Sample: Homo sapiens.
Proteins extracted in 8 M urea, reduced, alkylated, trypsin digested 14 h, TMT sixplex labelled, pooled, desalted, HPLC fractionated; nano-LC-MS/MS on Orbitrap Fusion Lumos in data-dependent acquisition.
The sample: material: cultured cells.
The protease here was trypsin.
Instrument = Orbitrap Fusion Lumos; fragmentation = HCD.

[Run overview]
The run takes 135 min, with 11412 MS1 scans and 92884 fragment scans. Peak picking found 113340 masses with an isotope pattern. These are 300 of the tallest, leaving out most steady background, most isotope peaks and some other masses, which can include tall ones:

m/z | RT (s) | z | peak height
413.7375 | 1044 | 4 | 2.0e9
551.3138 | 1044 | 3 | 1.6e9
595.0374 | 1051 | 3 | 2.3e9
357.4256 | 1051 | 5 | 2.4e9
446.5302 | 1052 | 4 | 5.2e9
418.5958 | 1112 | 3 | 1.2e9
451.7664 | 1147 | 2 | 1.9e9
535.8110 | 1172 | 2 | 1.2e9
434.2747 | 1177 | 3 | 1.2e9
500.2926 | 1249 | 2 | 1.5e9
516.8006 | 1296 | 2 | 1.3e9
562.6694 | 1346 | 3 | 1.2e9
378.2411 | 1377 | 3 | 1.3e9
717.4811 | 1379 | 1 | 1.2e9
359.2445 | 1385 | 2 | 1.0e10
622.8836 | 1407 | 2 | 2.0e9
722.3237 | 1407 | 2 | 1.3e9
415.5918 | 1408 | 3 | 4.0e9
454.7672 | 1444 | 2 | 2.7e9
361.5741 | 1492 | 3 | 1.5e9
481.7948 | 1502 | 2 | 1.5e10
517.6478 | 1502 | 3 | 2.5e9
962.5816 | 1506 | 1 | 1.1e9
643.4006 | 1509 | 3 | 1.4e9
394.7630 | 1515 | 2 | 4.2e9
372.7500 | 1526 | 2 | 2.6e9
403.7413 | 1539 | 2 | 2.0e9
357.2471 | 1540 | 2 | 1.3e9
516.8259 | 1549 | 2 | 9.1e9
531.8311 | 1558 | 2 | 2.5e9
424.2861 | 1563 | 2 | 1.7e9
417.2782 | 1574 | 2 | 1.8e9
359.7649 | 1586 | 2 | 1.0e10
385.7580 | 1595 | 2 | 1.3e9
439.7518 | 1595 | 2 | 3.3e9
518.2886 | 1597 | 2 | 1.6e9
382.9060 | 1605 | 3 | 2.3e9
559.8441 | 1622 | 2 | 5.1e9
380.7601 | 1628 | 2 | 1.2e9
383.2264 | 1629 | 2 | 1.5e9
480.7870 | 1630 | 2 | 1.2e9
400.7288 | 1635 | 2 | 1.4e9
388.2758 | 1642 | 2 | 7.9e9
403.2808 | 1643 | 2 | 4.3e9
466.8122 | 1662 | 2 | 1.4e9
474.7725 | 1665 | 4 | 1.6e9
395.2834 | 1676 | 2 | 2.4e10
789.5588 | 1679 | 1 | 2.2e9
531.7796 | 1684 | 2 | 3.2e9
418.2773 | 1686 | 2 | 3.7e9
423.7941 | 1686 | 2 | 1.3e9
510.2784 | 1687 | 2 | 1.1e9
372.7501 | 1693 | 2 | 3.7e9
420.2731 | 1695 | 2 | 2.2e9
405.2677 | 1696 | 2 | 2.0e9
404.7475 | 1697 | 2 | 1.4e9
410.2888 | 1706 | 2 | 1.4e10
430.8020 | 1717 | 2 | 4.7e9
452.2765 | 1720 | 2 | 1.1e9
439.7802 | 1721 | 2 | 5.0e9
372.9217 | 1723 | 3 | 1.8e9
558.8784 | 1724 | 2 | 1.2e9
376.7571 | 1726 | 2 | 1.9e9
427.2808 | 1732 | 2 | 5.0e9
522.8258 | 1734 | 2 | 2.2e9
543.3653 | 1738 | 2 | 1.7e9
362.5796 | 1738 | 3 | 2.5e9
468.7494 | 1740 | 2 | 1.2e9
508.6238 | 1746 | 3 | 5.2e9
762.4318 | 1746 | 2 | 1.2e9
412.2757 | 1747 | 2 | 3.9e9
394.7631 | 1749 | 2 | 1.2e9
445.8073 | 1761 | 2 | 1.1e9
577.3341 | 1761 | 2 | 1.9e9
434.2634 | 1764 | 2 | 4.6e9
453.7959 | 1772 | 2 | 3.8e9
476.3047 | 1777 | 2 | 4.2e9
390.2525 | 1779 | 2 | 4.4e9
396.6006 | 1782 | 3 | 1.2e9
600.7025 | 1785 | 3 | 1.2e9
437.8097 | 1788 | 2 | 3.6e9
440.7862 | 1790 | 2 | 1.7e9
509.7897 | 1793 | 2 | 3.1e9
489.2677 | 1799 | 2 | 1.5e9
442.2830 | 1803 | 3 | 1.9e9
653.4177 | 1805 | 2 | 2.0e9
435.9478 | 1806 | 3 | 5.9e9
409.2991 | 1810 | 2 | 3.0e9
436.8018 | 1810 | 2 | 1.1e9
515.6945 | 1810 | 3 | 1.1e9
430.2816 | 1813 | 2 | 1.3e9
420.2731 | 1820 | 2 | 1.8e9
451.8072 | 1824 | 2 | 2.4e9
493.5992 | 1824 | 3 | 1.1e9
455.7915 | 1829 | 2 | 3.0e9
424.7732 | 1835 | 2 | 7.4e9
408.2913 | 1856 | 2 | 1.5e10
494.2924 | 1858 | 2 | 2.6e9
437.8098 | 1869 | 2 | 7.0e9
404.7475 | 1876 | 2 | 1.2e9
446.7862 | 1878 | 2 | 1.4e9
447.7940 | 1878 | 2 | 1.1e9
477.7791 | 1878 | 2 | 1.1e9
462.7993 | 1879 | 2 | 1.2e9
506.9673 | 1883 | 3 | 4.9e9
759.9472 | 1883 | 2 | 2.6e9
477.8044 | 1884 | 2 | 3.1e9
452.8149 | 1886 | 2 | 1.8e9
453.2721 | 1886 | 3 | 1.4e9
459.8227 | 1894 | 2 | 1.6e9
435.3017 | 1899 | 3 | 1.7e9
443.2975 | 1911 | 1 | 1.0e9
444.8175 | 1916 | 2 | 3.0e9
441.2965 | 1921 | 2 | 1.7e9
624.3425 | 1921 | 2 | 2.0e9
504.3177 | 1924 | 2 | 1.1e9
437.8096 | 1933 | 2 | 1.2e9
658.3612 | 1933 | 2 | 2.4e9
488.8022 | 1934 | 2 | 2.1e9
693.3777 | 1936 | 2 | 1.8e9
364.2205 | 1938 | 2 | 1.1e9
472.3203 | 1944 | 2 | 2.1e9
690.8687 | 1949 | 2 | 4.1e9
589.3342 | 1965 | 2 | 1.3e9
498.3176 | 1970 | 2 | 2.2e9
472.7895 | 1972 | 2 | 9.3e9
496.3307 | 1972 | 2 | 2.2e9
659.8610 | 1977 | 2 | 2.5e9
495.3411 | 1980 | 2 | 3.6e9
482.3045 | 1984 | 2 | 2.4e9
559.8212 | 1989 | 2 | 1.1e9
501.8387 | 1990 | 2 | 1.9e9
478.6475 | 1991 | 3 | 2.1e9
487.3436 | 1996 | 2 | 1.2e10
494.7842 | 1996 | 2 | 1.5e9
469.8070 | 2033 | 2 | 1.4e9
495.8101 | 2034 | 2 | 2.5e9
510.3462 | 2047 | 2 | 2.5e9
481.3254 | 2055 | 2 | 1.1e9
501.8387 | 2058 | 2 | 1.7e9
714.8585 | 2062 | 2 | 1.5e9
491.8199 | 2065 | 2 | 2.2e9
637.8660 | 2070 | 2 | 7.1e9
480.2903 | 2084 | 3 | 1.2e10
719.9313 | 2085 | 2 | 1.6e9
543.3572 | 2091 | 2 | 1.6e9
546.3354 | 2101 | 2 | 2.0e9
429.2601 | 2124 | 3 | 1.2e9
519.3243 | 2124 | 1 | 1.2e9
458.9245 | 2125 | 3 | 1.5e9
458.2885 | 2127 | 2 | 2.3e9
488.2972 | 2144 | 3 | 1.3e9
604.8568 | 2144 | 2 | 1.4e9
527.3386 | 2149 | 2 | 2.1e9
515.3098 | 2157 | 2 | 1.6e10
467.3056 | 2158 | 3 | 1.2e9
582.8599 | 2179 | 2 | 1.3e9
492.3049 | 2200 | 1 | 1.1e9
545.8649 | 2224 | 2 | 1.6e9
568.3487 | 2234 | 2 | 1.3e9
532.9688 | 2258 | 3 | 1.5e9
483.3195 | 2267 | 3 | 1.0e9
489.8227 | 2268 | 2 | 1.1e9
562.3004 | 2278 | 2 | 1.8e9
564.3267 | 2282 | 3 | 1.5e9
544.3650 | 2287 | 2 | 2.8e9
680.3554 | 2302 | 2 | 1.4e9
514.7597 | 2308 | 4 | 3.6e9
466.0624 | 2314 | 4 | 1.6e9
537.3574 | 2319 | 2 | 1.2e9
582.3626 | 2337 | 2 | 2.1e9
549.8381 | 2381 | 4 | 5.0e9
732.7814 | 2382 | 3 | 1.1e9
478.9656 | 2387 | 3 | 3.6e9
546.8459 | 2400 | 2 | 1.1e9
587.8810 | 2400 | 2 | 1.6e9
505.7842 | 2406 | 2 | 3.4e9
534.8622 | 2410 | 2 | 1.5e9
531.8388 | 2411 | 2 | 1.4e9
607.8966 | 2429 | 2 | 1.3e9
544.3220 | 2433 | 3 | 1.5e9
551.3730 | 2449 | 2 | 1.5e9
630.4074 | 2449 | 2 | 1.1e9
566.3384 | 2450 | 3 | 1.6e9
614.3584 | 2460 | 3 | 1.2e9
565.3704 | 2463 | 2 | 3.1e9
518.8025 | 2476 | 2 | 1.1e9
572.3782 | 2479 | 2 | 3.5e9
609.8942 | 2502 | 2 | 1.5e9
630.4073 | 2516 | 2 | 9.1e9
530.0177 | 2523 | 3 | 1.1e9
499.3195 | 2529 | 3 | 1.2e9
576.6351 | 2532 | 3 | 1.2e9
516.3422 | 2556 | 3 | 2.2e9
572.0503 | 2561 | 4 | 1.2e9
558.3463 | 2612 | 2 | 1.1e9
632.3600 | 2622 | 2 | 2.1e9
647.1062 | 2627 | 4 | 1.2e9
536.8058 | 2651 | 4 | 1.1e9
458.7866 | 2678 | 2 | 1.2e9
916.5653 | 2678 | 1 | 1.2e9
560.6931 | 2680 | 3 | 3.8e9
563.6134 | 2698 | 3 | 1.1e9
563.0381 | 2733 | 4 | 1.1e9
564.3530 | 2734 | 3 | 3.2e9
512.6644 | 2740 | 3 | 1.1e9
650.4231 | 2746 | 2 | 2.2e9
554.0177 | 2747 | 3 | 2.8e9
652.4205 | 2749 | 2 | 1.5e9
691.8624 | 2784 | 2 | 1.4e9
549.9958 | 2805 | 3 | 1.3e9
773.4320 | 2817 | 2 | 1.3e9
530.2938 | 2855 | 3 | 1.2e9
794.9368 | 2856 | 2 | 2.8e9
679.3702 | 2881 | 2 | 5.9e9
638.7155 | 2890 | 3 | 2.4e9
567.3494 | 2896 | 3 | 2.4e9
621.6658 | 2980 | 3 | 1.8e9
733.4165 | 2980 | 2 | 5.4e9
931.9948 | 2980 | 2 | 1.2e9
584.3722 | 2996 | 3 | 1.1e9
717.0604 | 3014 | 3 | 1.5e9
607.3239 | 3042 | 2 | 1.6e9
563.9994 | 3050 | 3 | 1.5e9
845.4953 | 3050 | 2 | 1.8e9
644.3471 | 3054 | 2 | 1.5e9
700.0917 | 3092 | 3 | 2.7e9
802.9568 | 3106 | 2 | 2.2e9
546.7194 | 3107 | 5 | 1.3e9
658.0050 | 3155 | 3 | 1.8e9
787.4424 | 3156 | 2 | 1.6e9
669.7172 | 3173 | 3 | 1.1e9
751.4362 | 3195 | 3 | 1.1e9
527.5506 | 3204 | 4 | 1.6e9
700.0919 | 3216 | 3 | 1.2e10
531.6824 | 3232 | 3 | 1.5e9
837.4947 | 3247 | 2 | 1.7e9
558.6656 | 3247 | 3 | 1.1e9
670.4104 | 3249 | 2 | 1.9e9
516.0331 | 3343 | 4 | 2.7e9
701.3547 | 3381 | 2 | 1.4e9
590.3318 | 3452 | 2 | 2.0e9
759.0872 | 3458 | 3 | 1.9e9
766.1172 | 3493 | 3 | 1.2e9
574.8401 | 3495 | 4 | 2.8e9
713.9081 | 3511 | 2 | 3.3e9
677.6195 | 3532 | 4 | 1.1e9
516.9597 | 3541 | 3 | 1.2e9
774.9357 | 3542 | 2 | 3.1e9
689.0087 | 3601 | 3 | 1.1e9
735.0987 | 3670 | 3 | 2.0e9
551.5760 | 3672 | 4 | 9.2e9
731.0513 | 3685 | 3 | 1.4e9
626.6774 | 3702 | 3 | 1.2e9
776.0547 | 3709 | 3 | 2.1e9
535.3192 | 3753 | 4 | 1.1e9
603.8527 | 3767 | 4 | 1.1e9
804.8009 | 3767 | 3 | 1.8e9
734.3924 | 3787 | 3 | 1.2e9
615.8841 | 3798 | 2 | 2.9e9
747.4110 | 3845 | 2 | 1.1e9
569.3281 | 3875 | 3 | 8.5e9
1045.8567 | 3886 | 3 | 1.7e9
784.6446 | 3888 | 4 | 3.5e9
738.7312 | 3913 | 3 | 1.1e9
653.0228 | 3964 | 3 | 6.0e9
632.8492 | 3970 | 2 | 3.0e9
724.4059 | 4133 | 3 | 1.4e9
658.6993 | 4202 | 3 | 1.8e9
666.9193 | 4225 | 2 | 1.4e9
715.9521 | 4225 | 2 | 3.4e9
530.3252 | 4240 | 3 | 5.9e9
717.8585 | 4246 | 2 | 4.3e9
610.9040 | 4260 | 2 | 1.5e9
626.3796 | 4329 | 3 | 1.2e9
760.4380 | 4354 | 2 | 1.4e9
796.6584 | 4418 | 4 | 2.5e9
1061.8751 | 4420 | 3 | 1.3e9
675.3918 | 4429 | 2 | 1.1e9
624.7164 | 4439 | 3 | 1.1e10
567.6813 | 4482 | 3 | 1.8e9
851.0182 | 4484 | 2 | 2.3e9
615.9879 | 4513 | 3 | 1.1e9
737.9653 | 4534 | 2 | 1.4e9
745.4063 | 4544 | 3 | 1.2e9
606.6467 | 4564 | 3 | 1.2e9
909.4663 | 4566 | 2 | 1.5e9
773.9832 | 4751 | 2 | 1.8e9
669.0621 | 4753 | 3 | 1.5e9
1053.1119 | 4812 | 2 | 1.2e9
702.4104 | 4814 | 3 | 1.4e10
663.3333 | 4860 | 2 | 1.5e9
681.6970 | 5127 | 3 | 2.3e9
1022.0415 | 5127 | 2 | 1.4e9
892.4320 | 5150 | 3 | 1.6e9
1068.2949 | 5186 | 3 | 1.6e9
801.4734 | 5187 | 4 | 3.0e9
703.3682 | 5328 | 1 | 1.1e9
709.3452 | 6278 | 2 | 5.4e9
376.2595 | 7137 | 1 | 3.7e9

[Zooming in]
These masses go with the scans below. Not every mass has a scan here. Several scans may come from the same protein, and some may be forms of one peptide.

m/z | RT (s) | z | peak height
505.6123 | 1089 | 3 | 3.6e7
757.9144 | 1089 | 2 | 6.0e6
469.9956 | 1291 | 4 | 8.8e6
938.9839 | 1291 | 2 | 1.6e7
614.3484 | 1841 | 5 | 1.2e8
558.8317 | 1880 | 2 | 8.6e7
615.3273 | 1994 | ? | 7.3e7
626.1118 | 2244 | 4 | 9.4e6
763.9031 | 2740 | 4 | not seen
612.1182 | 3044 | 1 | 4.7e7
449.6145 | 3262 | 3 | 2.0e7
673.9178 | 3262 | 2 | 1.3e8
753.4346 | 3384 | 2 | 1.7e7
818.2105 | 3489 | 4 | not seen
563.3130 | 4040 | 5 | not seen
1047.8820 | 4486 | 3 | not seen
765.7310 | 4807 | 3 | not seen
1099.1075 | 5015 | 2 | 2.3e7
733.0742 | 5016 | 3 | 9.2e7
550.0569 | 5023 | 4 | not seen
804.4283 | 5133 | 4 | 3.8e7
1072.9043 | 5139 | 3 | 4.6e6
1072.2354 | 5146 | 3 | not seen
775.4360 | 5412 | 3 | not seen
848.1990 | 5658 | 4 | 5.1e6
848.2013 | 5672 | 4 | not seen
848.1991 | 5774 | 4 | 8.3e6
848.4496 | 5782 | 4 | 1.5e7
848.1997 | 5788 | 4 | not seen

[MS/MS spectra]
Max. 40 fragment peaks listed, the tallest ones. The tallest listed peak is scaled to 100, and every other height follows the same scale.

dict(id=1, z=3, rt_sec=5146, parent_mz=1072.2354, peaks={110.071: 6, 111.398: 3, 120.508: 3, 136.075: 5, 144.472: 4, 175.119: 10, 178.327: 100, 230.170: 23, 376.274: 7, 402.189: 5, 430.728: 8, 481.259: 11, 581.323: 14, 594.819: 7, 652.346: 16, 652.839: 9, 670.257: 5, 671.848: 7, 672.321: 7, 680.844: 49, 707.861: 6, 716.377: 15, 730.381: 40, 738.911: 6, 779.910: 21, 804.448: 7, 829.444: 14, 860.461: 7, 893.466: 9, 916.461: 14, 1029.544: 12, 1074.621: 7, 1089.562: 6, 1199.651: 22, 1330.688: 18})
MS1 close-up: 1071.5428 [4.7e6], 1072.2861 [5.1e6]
Top candidate: [TMT6plex]-HVDAHATLNDGVVVQVMGLLSNNNQALR
Reliability: 99%
Source protein: Ras GTPase-activating protein-binding protein 1 (G3BP1, Q13283)
Fragment assignments:
175.12: y1
916.46: y8
1029.54: y9
1199.65: y11
1330.69: y12
581.32: b3
860.46: b6
430.73: b6^2
481.26: b7^2
594.82: b9^2
652.35: b10^2
680.84: b11^2
730.38: b12^2
779.91: b13^2
829.44: b14^2
893.47: b15^2
671.85: b11-H2O^2
672.32: b11-NH3^2
110.07: imm. H
230.17: intact tag

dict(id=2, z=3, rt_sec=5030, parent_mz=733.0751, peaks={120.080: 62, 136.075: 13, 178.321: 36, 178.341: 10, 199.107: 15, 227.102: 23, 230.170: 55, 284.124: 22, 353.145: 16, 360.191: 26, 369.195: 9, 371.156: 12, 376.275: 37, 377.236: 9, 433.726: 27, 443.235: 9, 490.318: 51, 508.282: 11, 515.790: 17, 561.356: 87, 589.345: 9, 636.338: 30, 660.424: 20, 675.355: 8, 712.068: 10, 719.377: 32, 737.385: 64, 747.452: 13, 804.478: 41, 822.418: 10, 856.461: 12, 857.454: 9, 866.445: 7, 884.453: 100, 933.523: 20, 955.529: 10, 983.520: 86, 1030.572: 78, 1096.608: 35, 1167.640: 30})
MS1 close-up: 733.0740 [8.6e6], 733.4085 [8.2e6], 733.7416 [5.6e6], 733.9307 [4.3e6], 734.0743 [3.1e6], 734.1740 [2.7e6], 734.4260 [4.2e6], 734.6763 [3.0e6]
Top candidate: [TMT6plex]-FMQTFVLAPEGSVANK[TMT6plex]
Reliability: 99%
Source protein: Ras GTPase-activating protein-binding protein 1 (G3BP1, Q13283)
Fragment assignments:
376.28: y1
490.32: y2
561.36: y3
660.42: y4
747.45: y5
804.48: y6
933.52: y7
1030.57: y8
515.79: y8^2
377.24: b1
508.28: b2
636.34: b3
737.39: b4
884.45: b5
983.52: b6
1096.61: b7
1167.64: b8
719.38: b4-H2O
866.45: b5-H2O
856.46: a5
955.53: a6
199.11: internal-PE-CO
227.10: internal-PE
284.12: internal-PEG
371.16: internal-PEGS
120.08: imm. F
230.17: intact tag

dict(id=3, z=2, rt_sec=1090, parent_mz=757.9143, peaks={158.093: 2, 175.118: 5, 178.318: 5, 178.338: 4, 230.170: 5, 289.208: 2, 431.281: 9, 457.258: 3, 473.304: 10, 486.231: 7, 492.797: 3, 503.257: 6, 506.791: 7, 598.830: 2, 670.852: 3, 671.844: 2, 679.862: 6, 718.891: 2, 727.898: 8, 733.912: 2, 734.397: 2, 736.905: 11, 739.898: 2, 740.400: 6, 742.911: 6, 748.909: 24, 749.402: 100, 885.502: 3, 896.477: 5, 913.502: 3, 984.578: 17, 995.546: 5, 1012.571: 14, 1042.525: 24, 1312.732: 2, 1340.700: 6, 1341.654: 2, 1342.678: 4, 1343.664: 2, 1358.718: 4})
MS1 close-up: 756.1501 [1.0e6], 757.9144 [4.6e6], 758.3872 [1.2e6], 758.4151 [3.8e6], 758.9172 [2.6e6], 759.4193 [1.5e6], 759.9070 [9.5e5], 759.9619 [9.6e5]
Top candidate: [TMT6plex]-SRPAGGSAVPSSGR
Reliability: 90%
Source protein: Tensin-1 (TNS1, Q9HBL0)
Fragment assignments:
175.12: y1
503.26: y5
1042.53: y12
473.30: b2
913.50: b8
457.26: b8^2
1012.57: b9
506.79: b9^2
598.83: b11^2
1340.70: b13
670.85: b13^2
158.09: y1-NH3
486.23: y5-NH3
896.48: b8-NH3
995.55: b9-NH3
289.21: a1
885.50: a8
984.58: a9
748.91: precursor-H2O^2
749.40: precursor-NH3^2
230.17: intact tag

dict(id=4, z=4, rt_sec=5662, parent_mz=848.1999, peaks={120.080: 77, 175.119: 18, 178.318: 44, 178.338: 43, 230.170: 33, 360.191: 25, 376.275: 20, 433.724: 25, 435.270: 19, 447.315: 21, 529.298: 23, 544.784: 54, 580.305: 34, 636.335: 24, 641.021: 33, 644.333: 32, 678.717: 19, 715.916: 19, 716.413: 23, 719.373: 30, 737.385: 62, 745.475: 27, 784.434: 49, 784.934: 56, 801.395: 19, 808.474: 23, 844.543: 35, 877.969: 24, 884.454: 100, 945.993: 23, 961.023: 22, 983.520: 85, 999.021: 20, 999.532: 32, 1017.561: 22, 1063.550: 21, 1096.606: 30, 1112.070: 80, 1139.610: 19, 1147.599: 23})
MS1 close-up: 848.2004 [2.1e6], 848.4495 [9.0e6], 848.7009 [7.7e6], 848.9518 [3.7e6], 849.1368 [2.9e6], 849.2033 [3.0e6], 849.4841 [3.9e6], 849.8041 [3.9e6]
Relative to scan 2, the neutral mass is about 1192.57 Da heavier. Recurring here: scan 2's b3, b4, b5, b6 and b7. Moved by the same mass, divided by the ion's charge: that scan's y8^2 to 1112.07 (y17^2 here).
Top candidate: [TMT6plex]-FMQTFVLAPEGSVAN[Deamidated]K[TMT6plex]FYVHNDIFR
Reliability: 95%
Source protein: Ras GTPase-activating protein-binding protein 1 (G3BP1, Q13283)
Fragment assignments:
175.12: y1
435.27: y3
801.40: y6
784.43: y10^2
999.02: y15^2
1112.07: y17^2
1147.60: y18^2
636.34: b3
737.39: b4
884.45: b5
983.52: b6
1096.61: b7
719.37: b4-H2O
120.08: imm. F
230.17: intact tag
784.93: y10^2 M+1

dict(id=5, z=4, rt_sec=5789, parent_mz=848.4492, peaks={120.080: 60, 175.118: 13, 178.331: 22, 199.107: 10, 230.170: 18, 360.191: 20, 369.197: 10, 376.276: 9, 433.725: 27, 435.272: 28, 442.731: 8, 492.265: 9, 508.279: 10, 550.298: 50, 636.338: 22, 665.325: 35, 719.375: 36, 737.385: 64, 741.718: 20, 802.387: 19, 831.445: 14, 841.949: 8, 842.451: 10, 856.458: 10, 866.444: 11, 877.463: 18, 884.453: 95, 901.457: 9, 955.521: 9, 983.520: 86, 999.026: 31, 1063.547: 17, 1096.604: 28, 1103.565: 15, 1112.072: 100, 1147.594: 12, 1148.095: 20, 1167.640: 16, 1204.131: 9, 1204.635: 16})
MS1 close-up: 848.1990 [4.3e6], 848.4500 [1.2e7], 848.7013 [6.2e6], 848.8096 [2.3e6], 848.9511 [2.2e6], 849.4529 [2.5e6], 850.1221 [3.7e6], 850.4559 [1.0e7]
Top candidate: [TMT6plex]-FMQTFVLAPEGSVANK[TMT6plex]FYVHN[Deamidated]DIFR at M+1
Reliability: 90%
Source protein: Ras GTPase-activating protein-binding protein 1 (G3BP1, Q13283)
Fragment assignments:
175.12: y1
435.27: y3
550.30: y4
665.33: y5
802.39: y6
901.46: y7
841.95: y11^2
877.46: y12^2
999.03: y15^2
1063.55: y16^2
1112.07: y17^2
741.72: y17^3
1147.59: y18^2
1204.13: y19^2
508.28: b2
636.34: b3
737.39: b4
884.45: b5
983.52: b6
1096.60: b7
1167.64: b8
1103.57: y17-NH3^2
719.38: b4-H2O
866.44: b5-H2O
856.46: a5
955.52: a6
120.08: imm. F
230.17: intact tag
842.45: y11^2 M+1
1148.10: y18^2 M+1
1204.64: y19^2 M+1

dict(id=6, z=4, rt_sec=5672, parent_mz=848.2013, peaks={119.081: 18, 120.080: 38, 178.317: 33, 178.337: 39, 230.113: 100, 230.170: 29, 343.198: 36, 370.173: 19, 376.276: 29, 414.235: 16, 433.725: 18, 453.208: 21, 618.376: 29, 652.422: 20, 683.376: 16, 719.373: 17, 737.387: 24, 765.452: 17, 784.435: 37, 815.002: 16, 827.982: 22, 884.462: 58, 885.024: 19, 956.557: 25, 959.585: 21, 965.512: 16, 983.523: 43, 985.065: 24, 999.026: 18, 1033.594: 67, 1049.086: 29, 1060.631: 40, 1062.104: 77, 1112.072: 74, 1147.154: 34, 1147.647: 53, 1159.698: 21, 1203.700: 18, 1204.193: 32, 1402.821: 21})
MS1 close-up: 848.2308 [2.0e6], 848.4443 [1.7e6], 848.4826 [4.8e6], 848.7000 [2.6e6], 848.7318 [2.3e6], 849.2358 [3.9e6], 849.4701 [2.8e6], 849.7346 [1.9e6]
Same precursor as scan 4 and at about the same time. Shared peaks include scan 4's b4, b5, b6, y10^2, y15^2 and y17^2.
Top candidate: [TMT6plex]-FMQTFVLAPEGSVAN[Deamidated]K[TMT6plex]FYVHNDIFR
Reliability: 75%
Lower-ranked matches: other (confidence 25%)
Source protein: Ras GTPase-activating protein-binding protein 1 (G3BP1, Q13283), if the peptide is right
Fragment assignments:
784.44: y10^2
999.03: y15^2
1112.07: y17^2
737.39: b4
884.46: b5
983.52: b6
719.37: b4-H2O
965.51: b6-H2O
120.08: imm. F
230.17: intact tag

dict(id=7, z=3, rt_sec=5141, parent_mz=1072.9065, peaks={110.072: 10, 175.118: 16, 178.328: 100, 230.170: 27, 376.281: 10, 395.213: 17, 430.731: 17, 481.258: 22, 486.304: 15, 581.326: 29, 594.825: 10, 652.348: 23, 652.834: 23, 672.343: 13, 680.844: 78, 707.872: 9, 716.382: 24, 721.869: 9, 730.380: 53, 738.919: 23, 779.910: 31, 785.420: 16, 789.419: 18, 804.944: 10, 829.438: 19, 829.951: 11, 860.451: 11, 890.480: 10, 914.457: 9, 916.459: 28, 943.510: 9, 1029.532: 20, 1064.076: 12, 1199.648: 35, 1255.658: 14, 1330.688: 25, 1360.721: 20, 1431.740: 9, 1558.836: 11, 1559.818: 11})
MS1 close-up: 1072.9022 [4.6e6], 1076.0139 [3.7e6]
Top candidate: [TMT6plex]-HVDAHATLNDGVVVQVMGLLSNNNQALR at M+2
Reliability: 99%
Source protein: Ras GTPase-activating protein-binding protein 1 (G3BP1, Q13283)
Fragment assignments:
175.12: y1
829.44: y7
916.46: y8
1029.53: y9
1199.65: y11
1330.69: y12
581.33: b3
789.42: b5
395.21: b5^2
860.45: b6
430.73: b6^2
481.26: b7^2
594.83: b9^2
680.84: b11^2
730.38: b12^2
1558.84: b13
779.91: b13^2
943.51: b7-H2O
672.34: b11-NH3^2
721.87: b12-NH3^2
110.07: imm. H
230.17: intact tag

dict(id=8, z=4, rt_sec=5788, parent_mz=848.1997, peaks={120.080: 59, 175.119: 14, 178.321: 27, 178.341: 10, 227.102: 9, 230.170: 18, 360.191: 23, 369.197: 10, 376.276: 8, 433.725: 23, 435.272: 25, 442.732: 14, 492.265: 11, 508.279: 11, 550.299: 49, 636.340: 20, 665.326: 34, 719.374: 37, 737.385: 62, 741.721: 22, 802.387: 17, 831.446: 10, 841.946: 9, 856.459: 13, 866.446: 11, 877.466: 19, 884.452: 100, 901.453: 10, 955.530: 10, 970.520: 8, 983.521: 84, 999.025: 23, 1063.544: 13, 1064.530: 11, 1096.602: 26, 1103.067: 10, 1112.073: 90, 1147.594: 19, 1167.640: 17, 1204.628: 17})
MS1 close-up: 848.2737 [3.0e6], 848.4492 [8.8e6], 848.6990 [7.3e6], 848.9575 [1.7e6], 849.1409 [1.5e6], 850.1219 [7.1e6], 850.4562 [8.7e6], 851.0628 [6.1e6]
Same precursor as scan 4, but 2 min later. A modification may sit on another residue here, which would move the fragments between the two sites. The peaks in common include scan 4's b5, b6, b7, y1, y3, y15^2, y17^2 and y18^2.
Top candidate: [TMT6plex]-FMQTFVLAPEGSVANK[TMT6plex]FYVHN[Deamidated]DIFR
Reliability: 99%
Source protein: Ras GTPase-activating protein-binding protein 1 (G3BP1, Q13283)
Fragment assignments:
175.12: y1
435.27: y3
550.30: y4
665.33: y5
802.39: y6
901.45: y7
841.95: y11^2
877.47: y12^2
970.52: y14^2
999.03: y15^2
1063.54: y16^2
1112.07: y17^2
741.72: y17^3
1147.59: y18^2
508.28: b2
636.34: b3
737.39: b4
884.45: b5
983.52: b6
1096.60: b7
1167.64: b8
1103.07: y17-H2O^2
719.37: b4-H2O
866.45: b5-H2O
856.46: a5
955.53: a6
227.10: internal-PE
120.08: imm. F
230.17: intact tag

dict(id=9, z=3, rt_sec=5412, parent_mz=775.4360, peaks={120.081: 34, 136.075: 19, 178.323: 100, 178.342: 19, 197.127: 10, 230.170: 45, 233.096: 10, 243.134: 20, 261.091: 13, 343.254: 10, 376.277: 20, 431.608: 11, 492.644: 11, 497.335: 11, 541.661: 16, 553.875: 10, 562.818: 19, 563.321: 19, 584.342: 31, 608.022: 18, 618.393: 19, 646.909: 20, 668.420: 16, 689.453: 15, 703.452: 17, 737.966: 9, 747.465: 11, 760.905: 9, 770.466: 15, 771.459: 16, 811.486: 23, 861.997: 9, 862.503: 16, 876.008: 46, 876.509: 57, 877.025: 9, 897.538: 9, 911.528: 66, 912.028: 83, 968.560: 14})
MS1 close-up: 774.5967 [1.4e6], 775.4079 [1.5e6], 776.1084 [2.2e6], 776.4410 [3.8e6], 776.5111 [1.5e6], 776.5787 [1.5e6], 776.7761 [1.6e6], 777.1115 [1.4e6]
Top candidate: not identified

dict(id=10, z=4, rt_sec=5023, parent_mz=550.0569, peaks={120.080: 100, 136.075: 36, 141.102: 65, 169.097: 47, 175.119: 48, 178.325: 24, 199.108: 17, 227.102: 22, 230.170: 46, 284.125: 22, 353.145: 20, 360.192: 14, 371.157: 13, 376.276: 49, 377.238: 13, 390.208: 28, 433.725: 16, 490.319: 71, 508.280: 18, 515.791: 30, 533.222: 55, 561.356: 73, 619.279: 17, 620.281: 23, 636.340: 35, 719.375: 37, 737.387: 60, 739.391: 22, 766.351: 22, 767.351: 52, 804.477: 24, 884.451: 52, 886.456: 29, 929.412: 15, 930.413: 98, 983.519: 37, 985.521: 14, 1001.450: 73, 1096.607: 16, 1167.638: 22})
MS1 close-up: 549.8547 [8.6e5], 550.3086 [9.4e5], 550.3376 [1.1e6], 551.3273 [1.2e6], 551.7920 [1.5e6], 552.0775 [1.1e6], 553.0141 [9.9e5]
The same neutral mass as scan 2, in a different charge state and at about the same time. The peaks in common include that scan's b6, b7, b8, y1, y2, y3, y6 and y8^2.
Top candidate: [TMT6plex]-FMQTFVLAPEGSVANK[TMT6plex]
Reliability: 99%
Source protein: Ras GTPase-activating protein-binding protein 1 (G3BP1, Q13283)
Fragment assignments:
376.28: y1
490.32: y2
561.36: y3
804.48: y6
515.79: y8^2
377.24: b1
508.28: b2
636.34: b3
737.39: b4
884.45: b5
983.52: b6
1096.61: b7
1167.64: b8
719.38: b4-H2O
141.10: internal-AP-CO
169.10: internal-AP
199.11: internal-PE-CO
227.10: internal-PE
284.13: internal-PEG
371.16: internal-PEGS
120.08: imm. F
230.17: intact tag

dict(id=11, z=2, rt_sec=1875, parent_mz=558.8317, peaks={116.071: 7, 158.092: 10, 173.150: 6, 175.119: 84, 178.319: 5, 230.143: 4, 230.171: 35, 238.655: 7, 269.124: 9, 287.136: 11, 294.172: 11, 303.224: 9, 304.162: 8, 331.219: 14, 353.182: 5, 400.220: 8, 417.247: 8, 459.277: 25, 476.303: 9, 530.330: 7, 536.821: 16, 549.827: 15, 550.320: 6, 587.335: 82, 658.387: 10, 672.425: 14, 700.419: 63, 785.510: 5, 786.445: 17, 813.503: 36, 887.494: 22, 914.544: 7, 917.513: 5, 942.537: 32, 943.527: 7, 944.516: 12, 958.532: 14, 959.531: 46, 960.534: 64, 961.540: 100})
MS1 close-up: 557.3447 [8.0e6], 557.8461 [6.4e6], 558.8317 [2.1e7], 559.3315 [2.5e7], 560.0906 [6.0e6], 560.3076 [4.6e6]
Top candidate: [TMT6plex]-TQQLLER
Reliability: 99%
Source protein: Large ribosomal subunit protein mL38 (MRPL38, Q96DV4)
Fragment assignments:
175.12: y1
304.16: y2
417.25: y3
530.33: y4
658.39: y5
786.45: y6
331.22: b1
459.28: b2
587.34: b3
700.42: b4
813.50: b5
158.09: y1-NH3
287.14: y2-NH3
400.22: y3-NH3
303.22: a1
672.43: a4
785.51: a5
549.83: precursor-H2O^2
550.32: precursor-NH3^2
230.17: intact tag

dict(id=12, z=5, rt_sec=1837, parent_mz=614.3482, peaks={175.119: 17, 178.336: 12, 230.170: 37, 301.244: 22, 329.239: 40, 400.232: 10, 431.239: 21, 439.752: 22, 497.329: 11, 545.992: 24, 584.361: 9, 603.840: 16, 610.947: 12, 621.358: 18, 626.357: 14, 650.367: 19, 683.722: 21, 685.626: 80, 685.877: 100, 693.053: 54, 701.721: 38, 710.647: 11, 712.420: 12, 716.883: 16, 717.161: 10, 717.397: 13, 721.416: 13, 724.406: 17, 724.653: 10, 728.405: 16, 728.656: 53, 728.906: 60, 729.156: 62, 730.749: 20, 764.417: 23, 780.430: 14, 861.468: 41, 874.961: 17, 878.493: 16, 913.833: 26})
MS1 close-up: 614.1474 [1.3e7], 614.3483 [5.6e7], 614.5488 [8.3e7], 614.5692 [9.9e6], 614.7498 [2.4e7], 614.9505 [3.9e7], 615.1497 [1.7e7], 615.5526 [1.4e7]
Top candidate: [TMT6plex]-VPASQPRPESK[TMT6plex]PESQIPPQRPQR
Reliability: 99%
Source protein: Ras GTPase-activating protein-binding protein 1 (G3BP1, Q13283)
Fragment assignments:
175.12: y1
400.23: y3
878.49: y7
439.75: y7^2
603.84: y10^2
716.88: y12^2
626.36: y14^3
701.72: y16^3
913.83: y22^3
329.24: b1
497.33: b3
584.36: b4
712.42: b5
545.99: b11^3
621.36: b13^3
650.37: b14^3
693.05: b15^3
730.75: b16^3
764.42: y6-NH3
861.47: y7-NH3
431.24: y7-NH3^2
301.24: a1
610.95: precursor-NH3^5
230.17: intact tag

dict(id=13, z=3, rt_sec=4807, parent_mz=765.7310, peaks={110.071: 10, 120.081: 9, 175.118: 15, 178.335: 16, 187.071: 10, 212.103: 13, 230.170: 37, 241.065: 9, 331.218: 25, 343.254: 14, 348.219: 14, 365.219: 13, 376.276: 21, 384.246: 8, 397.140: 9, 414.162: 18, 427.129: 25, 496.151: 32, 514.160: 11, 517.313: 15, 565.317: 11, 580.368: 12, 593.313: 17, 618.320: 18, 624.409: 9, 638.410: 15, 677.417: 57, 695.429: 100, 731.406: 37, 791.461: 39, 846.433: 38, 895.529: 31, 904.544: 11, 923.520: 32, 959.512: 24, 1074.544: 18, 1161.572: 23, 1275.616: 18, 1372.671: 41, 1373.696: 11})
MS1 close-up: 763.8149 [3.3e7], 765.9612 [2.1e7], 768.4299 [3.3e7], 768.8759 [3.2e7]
Top candidate: [TMT6plex]-TPPLGPMPNSDIDLSNLER
Reliability: 99%
Source protein: Large ribosomal subunit protein mL38 (MRPL38, Q96DV4)
Fragment assignments:
175.12: y1
618.32: y5
731.41: y6
846.43: y7
959.51: y8
1074.54: y9
1161.57: y10
1275.62: y11
1372.67: y12
331.22: b1
638.41: b4
695.43: b5
923.52: b7
677.42: b5-H2O
895.53: a7
212.10: internal-PN
365.22: internal-PPLG
414.16: internal-PNSD
593.31: internal-PPLGPM
230.17: intact tag

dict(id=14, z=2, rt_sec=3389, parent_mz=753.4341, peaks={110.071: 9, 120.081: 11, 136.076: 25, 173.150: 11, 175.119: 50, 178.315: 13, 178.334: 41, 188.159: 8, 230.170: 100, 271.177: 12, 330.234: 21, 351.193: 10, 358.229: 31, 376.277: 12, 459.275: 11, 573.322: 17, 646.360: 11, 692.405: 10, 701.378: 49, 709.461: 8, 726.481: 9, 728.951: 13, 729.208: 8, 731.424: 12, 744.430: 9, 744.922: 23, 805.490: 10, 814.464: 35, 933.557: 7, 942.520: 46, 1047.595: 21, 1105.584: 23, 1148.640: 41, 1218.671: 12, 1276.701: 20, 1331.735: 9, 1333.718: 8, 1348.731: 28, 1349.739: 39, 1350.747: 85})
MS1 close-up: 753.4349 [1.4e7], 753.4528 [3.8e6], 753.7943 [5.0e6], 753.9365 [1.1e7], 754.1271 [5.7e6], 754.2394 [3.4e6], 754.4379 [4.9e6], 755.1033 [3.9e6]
Top candidate: [TMT6plex]-QTNQLQYLLR
Reliability: 99%
Source protein: Bromodomain-containing protein 4 (BRD4, O60885)
Fragment assignments:
175.12: y1
692.41: y5
805.49: y6
933.56: y7
1047.60: y8
1148.64: y9
358.23: b1
459.28: b2
573.32: b3
701.38: b4
814.46: b5
942.52: b6
1105.58: b7
1218.67: b8
1331.74: b9
271.18: y2-NH3
330.23: a1
744.43: precursor-H2O^2
744.92: precursor-NH3^2
136.08: imm. Y
230.17: intact tag

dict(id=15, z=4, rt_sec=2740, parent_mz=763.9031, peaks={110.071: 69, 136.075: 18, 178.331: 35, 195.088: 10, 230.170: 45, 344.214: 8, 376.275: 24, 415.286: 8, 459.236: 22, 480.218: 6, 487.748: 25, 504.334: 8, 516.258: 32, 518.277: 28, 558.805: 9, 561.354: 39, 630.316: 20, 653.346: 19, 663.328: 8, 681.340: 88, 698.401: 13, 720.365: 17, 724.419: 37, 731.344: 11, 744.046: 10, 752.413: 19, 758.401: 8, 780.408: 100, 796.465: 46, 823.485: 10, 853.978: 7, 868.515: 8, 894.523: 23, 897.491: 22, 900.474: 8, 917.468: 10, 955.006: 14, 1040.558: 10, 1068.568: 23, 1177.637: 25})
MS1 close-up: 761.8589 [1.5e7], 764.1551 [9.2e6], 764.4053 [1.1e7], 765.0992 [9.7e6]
Top candidate: [TMT6plex]-NSSYVHGGLDSN[Deamidated]GK[TMT6plex]PADAVYGQK[TMT6plex]
Reliability: 99%
Source protein: Ras GTPase-activating protein-binding protein 1 (G3BP1, Q13283)
Fragment assignments:
376.28: y1
504.33: y2
561.35: y3
724.42: y4
823.49: y5
894.52: y6
1177.64: y9
796.47: y11^2
853.98: y12^2
897.49: y13^2
955.01: y14^2
1068.57: y17^2
758.40: y18^3
344.21: b1
518.28: b3
681.34: b4
780.41: b5
917.47: b6
459.24: b6^2
487.75: b7^2
516.26: b8^2
630.32: b10^2
731.34: b12^2
720.37: b17^3
744.05: b18^3
663.33: b4-H2O
653.35: a4
752.41: a5
195.09: internal-HG
415.29: internal-GK[TMT6plex]
110.07: imm. H
136.08: imm. Y
230.17: intact tag

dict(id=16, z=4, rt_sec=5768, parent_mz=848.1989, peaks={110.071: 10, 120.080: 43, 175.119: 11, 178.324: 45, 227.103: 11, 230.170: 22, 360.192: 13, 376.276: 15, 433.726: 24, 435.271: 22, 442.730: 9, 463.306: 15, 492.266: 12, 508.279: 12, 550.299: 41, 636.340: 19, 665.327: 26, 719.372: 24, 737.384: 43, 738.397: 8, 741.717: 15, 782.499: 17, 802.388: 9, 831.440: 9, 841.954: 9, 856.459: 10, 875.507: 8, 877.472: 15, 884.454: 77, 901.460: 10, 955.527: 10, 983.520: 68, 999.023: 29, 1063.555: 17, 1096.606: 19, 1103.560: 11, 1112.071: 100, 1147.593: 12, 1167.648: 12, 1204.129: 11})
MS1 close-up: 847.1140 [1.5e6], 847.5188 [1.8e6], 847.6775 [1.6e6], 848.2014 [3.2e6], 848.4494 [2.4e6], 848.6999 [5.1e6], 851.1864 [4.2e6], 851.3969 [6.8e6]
The same precursor as scan 8 and at about the same time. Recurring here: that scan's y7, y11^2, y12^2, y15^2, y16^2, y17^2, y17^3 and y18^2.
Top candidate: [TMT6plex]-FMQTFVLAPEGSVANK[TMT6plex]FYVHN[Deamidated]DIFR
Reliability: 99%
Source protein: Ras GTPase-activating protein-binding protein 1 (G3BP1, Q13283)
Fragment assignments:
175.12: y1
435.27: y3
550.30: y4
665.33: y5
802.39: y6
901.46: y7
841.95: y11^2
877.47: y12^2
999.02: y15^2
1063.56: y16^2
1112.07: y17^2
741.72: y17^3
1147.59: y18^2
1204.13: y19^2
508.28: b2
636.34: b3
737.38: b4
884.45: b5
983.52: b6
1096.61: b7
1167.65: b8
1103.56: y17-NH3^2
719.37: b4-H2O
856.46: a5
955.53: a6
227.10: internal-PE
110.07: imm. H
120.08: imm. F
230.17: intact tag

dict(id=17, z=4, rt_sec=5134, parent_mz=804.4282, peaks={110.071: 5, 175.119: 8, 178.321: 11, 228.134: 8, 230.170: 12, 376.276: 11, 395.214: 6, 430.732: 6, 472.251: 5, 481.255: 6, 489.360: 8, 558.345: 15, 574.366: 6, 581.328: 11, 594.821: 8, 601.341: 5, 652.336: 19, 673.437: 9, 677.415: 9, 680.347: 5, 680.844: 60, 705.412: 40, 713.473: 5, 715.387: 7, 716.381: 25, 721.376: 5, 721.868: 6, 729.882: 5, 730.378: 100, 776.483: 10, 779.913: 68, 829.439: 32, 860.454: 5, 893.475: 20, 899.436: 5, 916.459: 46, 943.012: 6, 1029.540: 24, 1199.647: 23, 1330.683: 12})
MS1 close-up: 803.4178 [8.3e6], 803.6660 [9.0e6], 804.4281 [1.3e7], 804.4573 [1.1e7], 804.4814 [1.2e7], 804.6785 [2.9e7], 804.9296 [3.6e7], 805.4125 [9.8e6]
Same neutral mass as scan 1, in a different charge state and at about the same time. Shared peaks include that scan's b12^2, b13^2, b15^2, y1, y8, y9, y11 and y12.
Top candidate: [TMT6plex]-HVDAHATLNDGVVVQVMGLLSNNNQALR
Reliability: 99%
Source protein: Ras GTPase-activating protein-binding protein 1 (G3BP1, Q13283)
Fragment assignments:
175.12: y1
601.34: y5
715.39: y6
916.46: y8
1029.54: y9
1199.65: y11
1330.68: y12
581.33: b3
395.21: b5^2
860.45: b6
430.73: b6^2
481.26: b7^2
594.82: b9^2
652.34: b10^2
680.84: b11^2
730.38: b12^2
779.91: b13^2
893.48: b15^2
943.01: b16^2
899.44: y8-NH3
472.25: b7-H2O^2
721.38: b12-H2O^2
721.87: b12-NH3^2
228.13: internal-LN
110.07: imm. H
230.17: intact tag

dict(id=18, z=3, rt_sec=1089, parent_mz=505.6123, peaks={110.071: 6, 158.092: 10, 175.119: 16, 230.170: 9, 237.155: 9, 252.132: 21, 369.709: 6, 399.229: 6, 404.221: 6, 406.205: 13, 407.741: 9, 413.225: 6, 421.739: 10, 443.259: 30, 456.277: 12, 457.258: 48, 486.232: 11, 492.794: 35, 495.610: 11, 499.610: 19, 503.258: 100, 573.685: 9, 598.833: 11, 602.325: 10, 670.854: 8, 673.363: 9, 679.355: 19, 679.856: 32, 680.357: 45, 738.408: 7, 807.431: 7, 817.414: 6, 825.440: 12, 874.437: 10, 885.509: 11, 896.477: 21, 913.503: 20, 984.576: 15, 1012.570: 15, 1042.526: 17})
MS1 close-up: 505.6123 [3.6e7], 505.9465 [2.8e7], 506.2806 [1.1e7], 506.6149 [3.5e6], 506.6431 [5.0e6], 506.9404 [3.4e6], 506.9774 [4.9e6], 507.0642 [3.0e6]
The same neutral mass as scan 3, at another charge and at about the same time. The peaks in common include that scan's b8, b8^2, b9, b11^2, b13^2, y1, y5 and y12.
Top candidate: [TMT6plex]-SRPAGGSAVPSSGR
Reliability: 99%
Source protein: Tensin-1 (TNS1, Q9HBL0)
Fragment assignments:
175.12: y1
406.21: y4
503.26: y5
252.13: y5^2
602.33: y6
673.36: y7
817.41: y9
874.44: y10
1042.53: y12
237.16: b2^2
421.74: b7^2
913.50: b8
457.26: b8^2
1012.57: b9
598.83: b11^2
670.85: b13^2
158.09: y1-NH3
486.23: y5-NH3
456.28: b2-NH3
738.41: b6-NH3
369.71: b6-NH3^2
825.44: b7-NH3
413.23: b7-NH3^2
896.48: b8-NH3
885.51: a8
984.58: a9
499.61: precursor-H2O^3
230.17: intact tag

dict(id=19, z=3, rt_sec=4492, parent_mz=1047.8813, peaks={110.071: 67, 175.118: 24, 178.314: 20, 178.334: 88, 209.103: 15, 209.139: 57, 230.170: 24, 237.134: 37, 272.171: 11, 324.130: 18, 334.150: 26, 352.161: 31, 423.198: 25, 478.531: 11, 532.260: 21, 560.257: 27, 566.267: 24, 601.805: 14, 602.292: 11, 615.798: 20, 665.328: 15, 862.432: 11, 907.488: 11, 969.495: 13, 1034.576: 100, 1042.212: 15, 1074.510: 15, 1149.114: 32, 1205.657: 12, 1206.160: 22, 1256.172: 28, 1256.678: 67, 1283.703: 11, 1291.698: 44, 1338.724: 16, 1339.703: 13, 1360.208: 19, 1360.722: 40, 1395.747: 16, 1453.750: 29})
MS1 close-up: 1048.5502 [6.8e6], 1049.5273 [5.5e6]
Top candidate: HVDAHATLNDGVVVQVMGLLSNNNQALRR
Reliability: 90%
Source protein: Ras GTPase-activating protein-binding protein 1 (G3BP1, Q13283)
Fragment assignments:
175.12: y1
1034.58: y19^2
1149.11: y21^2
1205.66: y22^2
1256.17: y23^2
1291.70: y24^2
1360.21: y25^2
1395.75: y26^2
237.13: b2
352.16: b3
423.20: b4
560.26: b5
1074.51: b10
566.27: b11^2
615.80: b12^2
665.33: b13^2
1338.72: y12-NH3
334.15: b3-H2O
209.14: a2
532.26: a5
1042.21: precursor-NH3^3
209.10: internal-AH
324.13: internal-DAH
110.07: imm. H
1206.16: y22^2 M+1
1256.68: y23^2 M+1
1360.72: y25^2 M+1

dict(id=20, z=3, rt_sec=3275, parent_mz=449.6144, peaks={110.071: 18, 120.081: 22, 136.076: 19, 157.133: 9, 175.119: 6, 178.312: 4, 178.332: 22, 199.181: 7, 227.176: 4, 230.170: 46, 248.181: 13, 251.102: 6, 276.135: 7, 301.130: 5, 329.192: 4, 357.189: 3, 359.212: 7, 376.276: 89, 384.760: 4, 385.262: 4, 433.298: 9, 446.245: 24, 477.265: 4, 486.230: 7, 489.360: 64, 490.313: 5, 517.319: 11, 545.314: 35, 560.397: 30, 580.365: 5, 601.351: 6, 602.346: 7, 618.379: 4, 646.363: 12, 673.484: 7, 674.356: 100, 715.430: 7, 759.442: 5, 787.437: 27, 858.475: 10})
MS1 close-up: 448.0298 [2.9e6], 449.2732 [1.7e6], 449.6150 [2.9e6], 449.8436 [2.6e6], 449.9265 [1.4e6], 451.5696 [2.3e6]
Top candidate: [TMT6plex]-ESVELALK[TMT6plex]
Reliability: 99%
Source protein: 17S U2 SnRNP complex component HTATSF1 (HTATSF1, O43719)
Fragment assignments:
376.28: y1
489.36: y2
560.40: y3
673.48: y4
359.21: b1
446.25: b2
545.31: b3
674.36: b4
787.44: b5
858.48: b6
517.32: a3
646.36: a4
759.44: a5
230.17: intact tag

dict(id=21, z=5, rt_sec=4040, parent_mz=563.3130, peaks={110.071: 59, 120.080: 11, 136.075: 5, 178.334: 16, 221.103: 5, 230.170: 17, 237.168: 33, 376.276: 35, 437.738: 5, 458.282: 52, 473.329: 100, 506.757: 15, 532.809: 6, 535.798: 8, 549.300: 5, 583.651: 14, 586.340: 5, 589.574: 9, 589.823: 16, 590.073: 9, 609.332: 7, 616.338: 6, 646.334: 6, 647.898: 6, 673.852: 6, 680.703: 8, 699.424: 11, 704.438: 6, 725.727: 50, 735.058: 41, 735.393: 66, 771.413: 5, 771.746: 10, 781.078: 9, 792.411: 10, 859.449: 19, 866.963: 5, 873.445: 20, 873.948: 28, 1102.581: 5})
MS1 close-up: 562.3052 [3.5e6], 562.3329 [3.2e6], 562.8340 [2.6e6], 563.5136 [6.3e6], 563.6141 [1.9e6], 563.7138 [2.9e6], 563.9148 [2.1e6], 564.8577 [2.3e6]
Top candidate: [TMT6plex]-LDMREPVFEFVRPPPYHPK[TMT6plex]
Reliability: 99%
Source protein: Large ribosomal subunit protein mL38 (MRPL38, Q96DV4)
Fragment assignments:
376.28: y1
473.33: y2
237.17: y2^2
532.81: y7^2
458.28: b2
437.74: b5^2
535.80: b7^2
609.33: b8^2
673.85: b9^2
583.65: b12^3
680.70: b15^3
735.06: b16^3
110.07: imm. H
120.08: imm. F
136.08: imm. Y
230.17: intact tag
735.39: b16^3 M+1

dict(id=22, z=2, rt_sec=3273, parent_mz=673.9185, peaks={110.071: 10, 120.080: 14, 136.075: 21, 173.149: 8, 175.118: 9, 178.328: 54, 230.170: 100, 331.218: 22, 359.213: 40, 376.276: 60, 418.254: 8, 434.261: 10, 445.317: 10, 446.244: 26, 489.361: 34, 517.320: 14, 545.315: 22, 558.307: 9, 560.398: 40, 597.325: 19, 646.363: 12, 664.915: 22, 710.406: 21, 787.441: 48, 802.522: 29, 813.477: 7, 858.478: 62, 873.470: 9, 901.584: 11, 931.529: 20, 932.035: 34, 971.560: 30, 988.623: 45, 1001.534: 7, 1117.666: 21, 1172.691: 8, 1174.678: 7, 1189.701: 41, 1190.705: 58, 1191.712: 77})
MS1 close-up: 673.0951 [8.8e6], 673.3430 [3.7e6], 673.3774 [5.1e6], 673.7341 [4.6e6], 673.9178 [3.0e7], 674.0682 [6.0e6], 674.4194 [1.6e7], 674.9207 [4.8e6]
The same neutral mass as scan 20, at another charge and at about the same time. Shared peaks include scan 20's b1, b2, b3, b5, b6, y1, y2 and y3.
Top candidate: [TMT6plex]-ESVELALK[TMT6plex]
Reliability: 99%
Source protein: 17S U2 SnRNP complex component HTATSF1 (HTATSF1, O43719)
Fragment assignments:
376.28: y1
489.36: y2
560.40: y3
802.52: y5
988.62: y7
359.21: b1
446.24: b2
545.32: b3
787.44: b5
858.48: b6
971.56: b7
331.22: a1
418.25: a2
517.32: a3
664.92: precursor-H2O^2
230.17: intact tag

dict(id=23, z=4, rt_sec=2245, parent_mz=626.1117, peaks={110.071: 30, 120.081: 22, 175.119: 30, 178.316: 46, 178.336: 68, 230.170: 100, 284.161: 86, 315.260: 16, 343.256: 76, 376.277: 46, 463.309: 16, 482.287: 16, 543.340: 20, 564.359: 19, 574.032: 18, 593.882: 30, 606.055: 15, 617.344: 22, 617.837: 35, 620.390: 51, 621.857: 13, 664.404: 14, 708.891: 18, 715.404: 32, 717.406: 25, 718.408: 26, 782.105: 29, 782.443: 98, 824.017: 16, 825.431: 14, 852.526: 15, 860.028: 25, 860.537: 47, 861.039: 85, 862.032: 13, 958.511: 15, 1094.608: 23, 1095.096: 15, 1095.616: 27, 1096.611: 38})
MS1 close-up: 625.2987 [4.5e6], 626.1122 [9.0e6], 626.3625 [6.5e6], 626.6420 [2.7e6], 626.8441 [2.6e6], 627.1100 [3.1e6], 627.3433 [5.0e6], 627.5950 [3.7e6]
Top candidate: [TMT6plex]-QK[TMT6plex]LQELEQQREEQK[TMT6plex]
Reliability: 90%
Source protein: A-kinase anchor protein 17A (AKAP17A, Q02040)
Fragment assignments:
376.28: y1
708.89: y9^2
715.40: y13^3
543.34: b5^2
664.40: b7^2
621.86: precursor-NH3^4
230.17: intact tag

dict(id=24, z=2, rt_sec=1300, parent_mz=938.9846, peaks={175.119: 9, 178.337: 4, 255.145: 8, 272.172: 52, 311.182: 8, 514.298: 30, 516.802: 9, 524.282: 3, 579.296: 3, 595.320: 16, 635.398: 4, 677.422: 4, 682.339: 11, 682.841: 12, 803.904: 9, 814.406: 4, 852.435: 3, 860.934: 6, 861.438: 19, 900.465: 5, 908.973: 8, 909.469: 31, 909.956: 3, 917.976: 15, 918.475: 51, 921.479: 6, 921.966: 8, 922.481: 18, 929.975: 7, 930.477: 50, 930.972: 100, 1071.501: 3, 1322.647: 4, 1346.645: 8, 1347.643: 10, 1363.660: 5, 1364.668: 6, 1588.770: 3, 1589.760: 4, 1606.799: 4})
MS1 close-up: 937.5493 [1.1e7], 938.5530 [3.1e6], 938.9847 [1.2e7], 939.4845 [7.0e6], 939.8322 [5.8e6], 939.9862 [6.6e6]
Top candidate: GPRPIREAGEQGDIEPR
Reliability: 90%
Source protein: Ras GTPase-activating protein-binding protein 1 (G3BP1, Q13283)
Fragment assignments:
175.12: y1
272.17: y2
514.30: y4
814.41: y7
1071.50: y10
311.18: b3
677.42: b6
1363.66: b13
682.34: b13^2
255.15: y2-NH3
1346.65: b13-NH3
1588.77: b15-NH3
929.98: precursor-H2O^2
930.48: precursor-NH3^2
682.84: b13^2 M+1
930.97: precursor-NH3^2 M+1
1347.64: b13-NH3 M+1
1364.67: b13 M+1
1589.76: b15-NH3 M+1

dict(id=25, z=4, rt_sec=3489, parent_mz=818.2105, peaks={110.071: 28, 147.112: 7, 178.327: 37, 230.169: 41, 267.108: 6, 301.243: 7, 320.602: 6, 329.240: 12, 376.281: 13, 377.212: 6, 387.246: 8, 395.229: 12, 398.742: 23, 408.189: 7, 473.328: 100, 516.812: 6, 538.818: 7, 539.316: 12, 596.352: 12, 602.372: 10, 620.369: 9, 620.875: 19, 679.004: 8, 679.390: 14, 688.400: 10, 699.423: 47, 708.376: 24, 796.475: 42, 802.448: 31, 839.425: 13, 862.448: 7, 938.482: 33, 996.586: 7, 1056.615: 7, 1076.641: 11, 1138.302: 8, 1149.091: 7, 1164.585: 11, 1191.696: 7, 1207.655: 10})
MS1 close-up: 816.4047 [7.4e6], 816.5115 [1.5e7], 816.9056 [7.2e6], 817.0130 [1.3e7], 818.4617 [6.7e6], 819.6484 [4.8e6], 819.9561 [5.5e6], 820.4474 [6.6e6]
Top candidate: [TMT6plex]-K[TMT6plex]ADTTTPTTIDPIHEPPSLPPEPK[TMT6plex]
Reliability: 90%
Source protein: Bromodomain-containing protein 4 (BRD4, O60885)
Fragment assignments:
376.28: y1
473.33: y2
602.37: y3
699.42: y4
796.48: y5
398.74: y5^2
996.59: y7
387.25: b3^2
1076.64: b6
538.82: b6^2
688.40: b9^2
802.45: b11^2
679.39: b9-H2O^2
267.11: internal-HE
395.23: internal-PPSL
110.07: imm. H
230.17: intact tag

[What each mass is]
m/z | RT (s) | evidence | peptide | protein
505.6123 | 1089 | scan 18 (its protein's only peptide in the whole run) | [TMT6plex]-SRPAGGSAVPSSGR | TNS1 (rests on one peptide)
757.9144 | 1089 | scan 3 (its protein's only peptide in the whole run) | [TMT6plex]-SRPAGGSAVPSSGR | TNS1 (rests on one peptide)
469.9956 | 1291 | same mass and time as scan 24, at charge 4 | GPRPIREAGEQGDIEPR | G3BP1
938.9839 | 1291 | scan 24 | GPRPIREAGEQGDIEPR | G3BP1
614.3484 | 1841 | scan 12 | [TMT6plex]-VPASQPRPESK[TMT6plex]PESQIPPQRPQR | G3BP1
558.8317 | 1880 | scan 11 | [TMT6plex]-TQQLLER | MRPL38
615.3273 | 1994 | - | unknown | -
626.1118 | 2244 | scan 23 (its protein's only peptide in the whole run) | [TMT6plex]-QK[TMT6plex]LQELEQQREEQK[TMT6plex] | AKAP17A (rests on one peptide)
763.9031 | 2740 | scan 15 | [TMT6plex]-NSSYVHGGLDSN[Deamidated]GK[TMT6plex]PADAVYGQK[TMT6plex] | G3BP1
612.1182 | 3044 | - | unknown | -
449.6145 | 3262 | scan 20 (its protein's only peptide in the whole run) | [TMT6plex]-ESVELALK[TMT6plex] | HTATSF1 (rests on one peptide)
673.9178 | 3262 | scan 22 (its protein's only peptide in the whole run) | [TMT6plex]-ESVELALK[TMT6plex] | HTATSF1 (rests on one peptide)
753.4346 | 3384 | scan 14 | [TMT6plex]-QTNQLQYLLR | BRD4
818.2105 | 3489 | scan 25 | [TMT6plex]-K[TMT6plex]ADTTTPTTIDPIHEPPSLPPEPK[TMT6plex] | BRD4
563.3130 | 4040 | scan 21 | [TMT6plex]-LDMREPVFEFVRPPPYHPK[TMT6plex] | MRPL38
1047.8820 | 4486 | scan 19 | HVDAHATLNDGVVVQVMGLLSNNNQALRR | G3BP1
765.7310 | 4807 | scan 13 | [TMT6plex]-TPPLGPMPNSDIDLSNLER | MRPL38
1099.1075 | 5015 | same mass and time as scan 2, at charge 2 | [TMT6plex]-FMQTFVLAPEGSVANK[TMT6plex] | G3BP1
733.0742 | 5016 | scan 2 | [TMT6plex]-FMQTFVLAPEGSVANK[TMT6plex] | G3BP1
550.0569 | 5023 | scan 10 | [TMT6plex]-FMQTFVLAPEGSVANK[TMT6plex] | G3BP1
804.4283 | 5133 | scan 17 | [TMT6plex]-HVDAHATLNDGVVVQVMGLLSNNNQALR | G3BP1
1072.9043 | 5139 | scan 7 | [TMT6plex]-HVDAHATLNDGVVVQVMGLLSNNNQALR at M+2 | G3BP1
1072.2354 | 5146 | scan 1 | [TMT6plex]-HVDAHATLNDGVVVQVMGLLSNNNQALR | G3BP1
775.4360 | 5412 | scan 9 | unknown | -
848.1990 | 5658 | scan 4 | [TMT6plex]-FMQTFVLAPEGSVAN[Deamidated]K[TMT6plex]FYVHNDIFR | G3BP1
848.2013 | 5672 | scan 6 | [TMT6plex]-FMQTFVLAPEGSVAN[Deamidated]K[TMT6plex]FYVHNDIFR (uncertain) | G3BP1, if the peptide is right
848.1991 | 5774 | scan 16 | [TMT6plex]-FMQTFVLAPEGSVANK[TMT6plex]FYVHN[Deamidated]DIFR | G3BP1
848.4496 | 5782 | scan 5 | [TMT6plex]-FMQTFVLAPEGSVANK[TMT6plex]FYVHN[Deamidated]DIFR at M+1 | G3BP1
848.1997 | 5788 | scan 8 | [TMT6plex]-FMQTFVLAPEGSVANK[TMT6plex]FYVHN[Deamidated]DIFR | G3BP1

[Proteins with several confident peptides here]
- Scans 1, 2, 4, 5, 7, 8, 10, 12, 15, 16, 17, 19 and 24: 7 peptides of Ras GTPase-activating protein-binding protein 1 (G3BP1, Q13283). These scans cover residues 37-59, 79-132, 277-299 and 315-331 of its 466 residues. Scan 6 may belong here too.
- Scans 11, 13 and 21: 3 peptides of Large ribosomal subunit protein mL38 (MRPL38, Q96DV4). These scans cover residues 29-47, 100-106 and 335-353 of its 380 residues.
- Scans 14 and 25: 2 peptides of Bromodomain-containing protein 4 (BRD4, O60885). These scans cover residues 59-68 and 291-314 of its 1362 residues.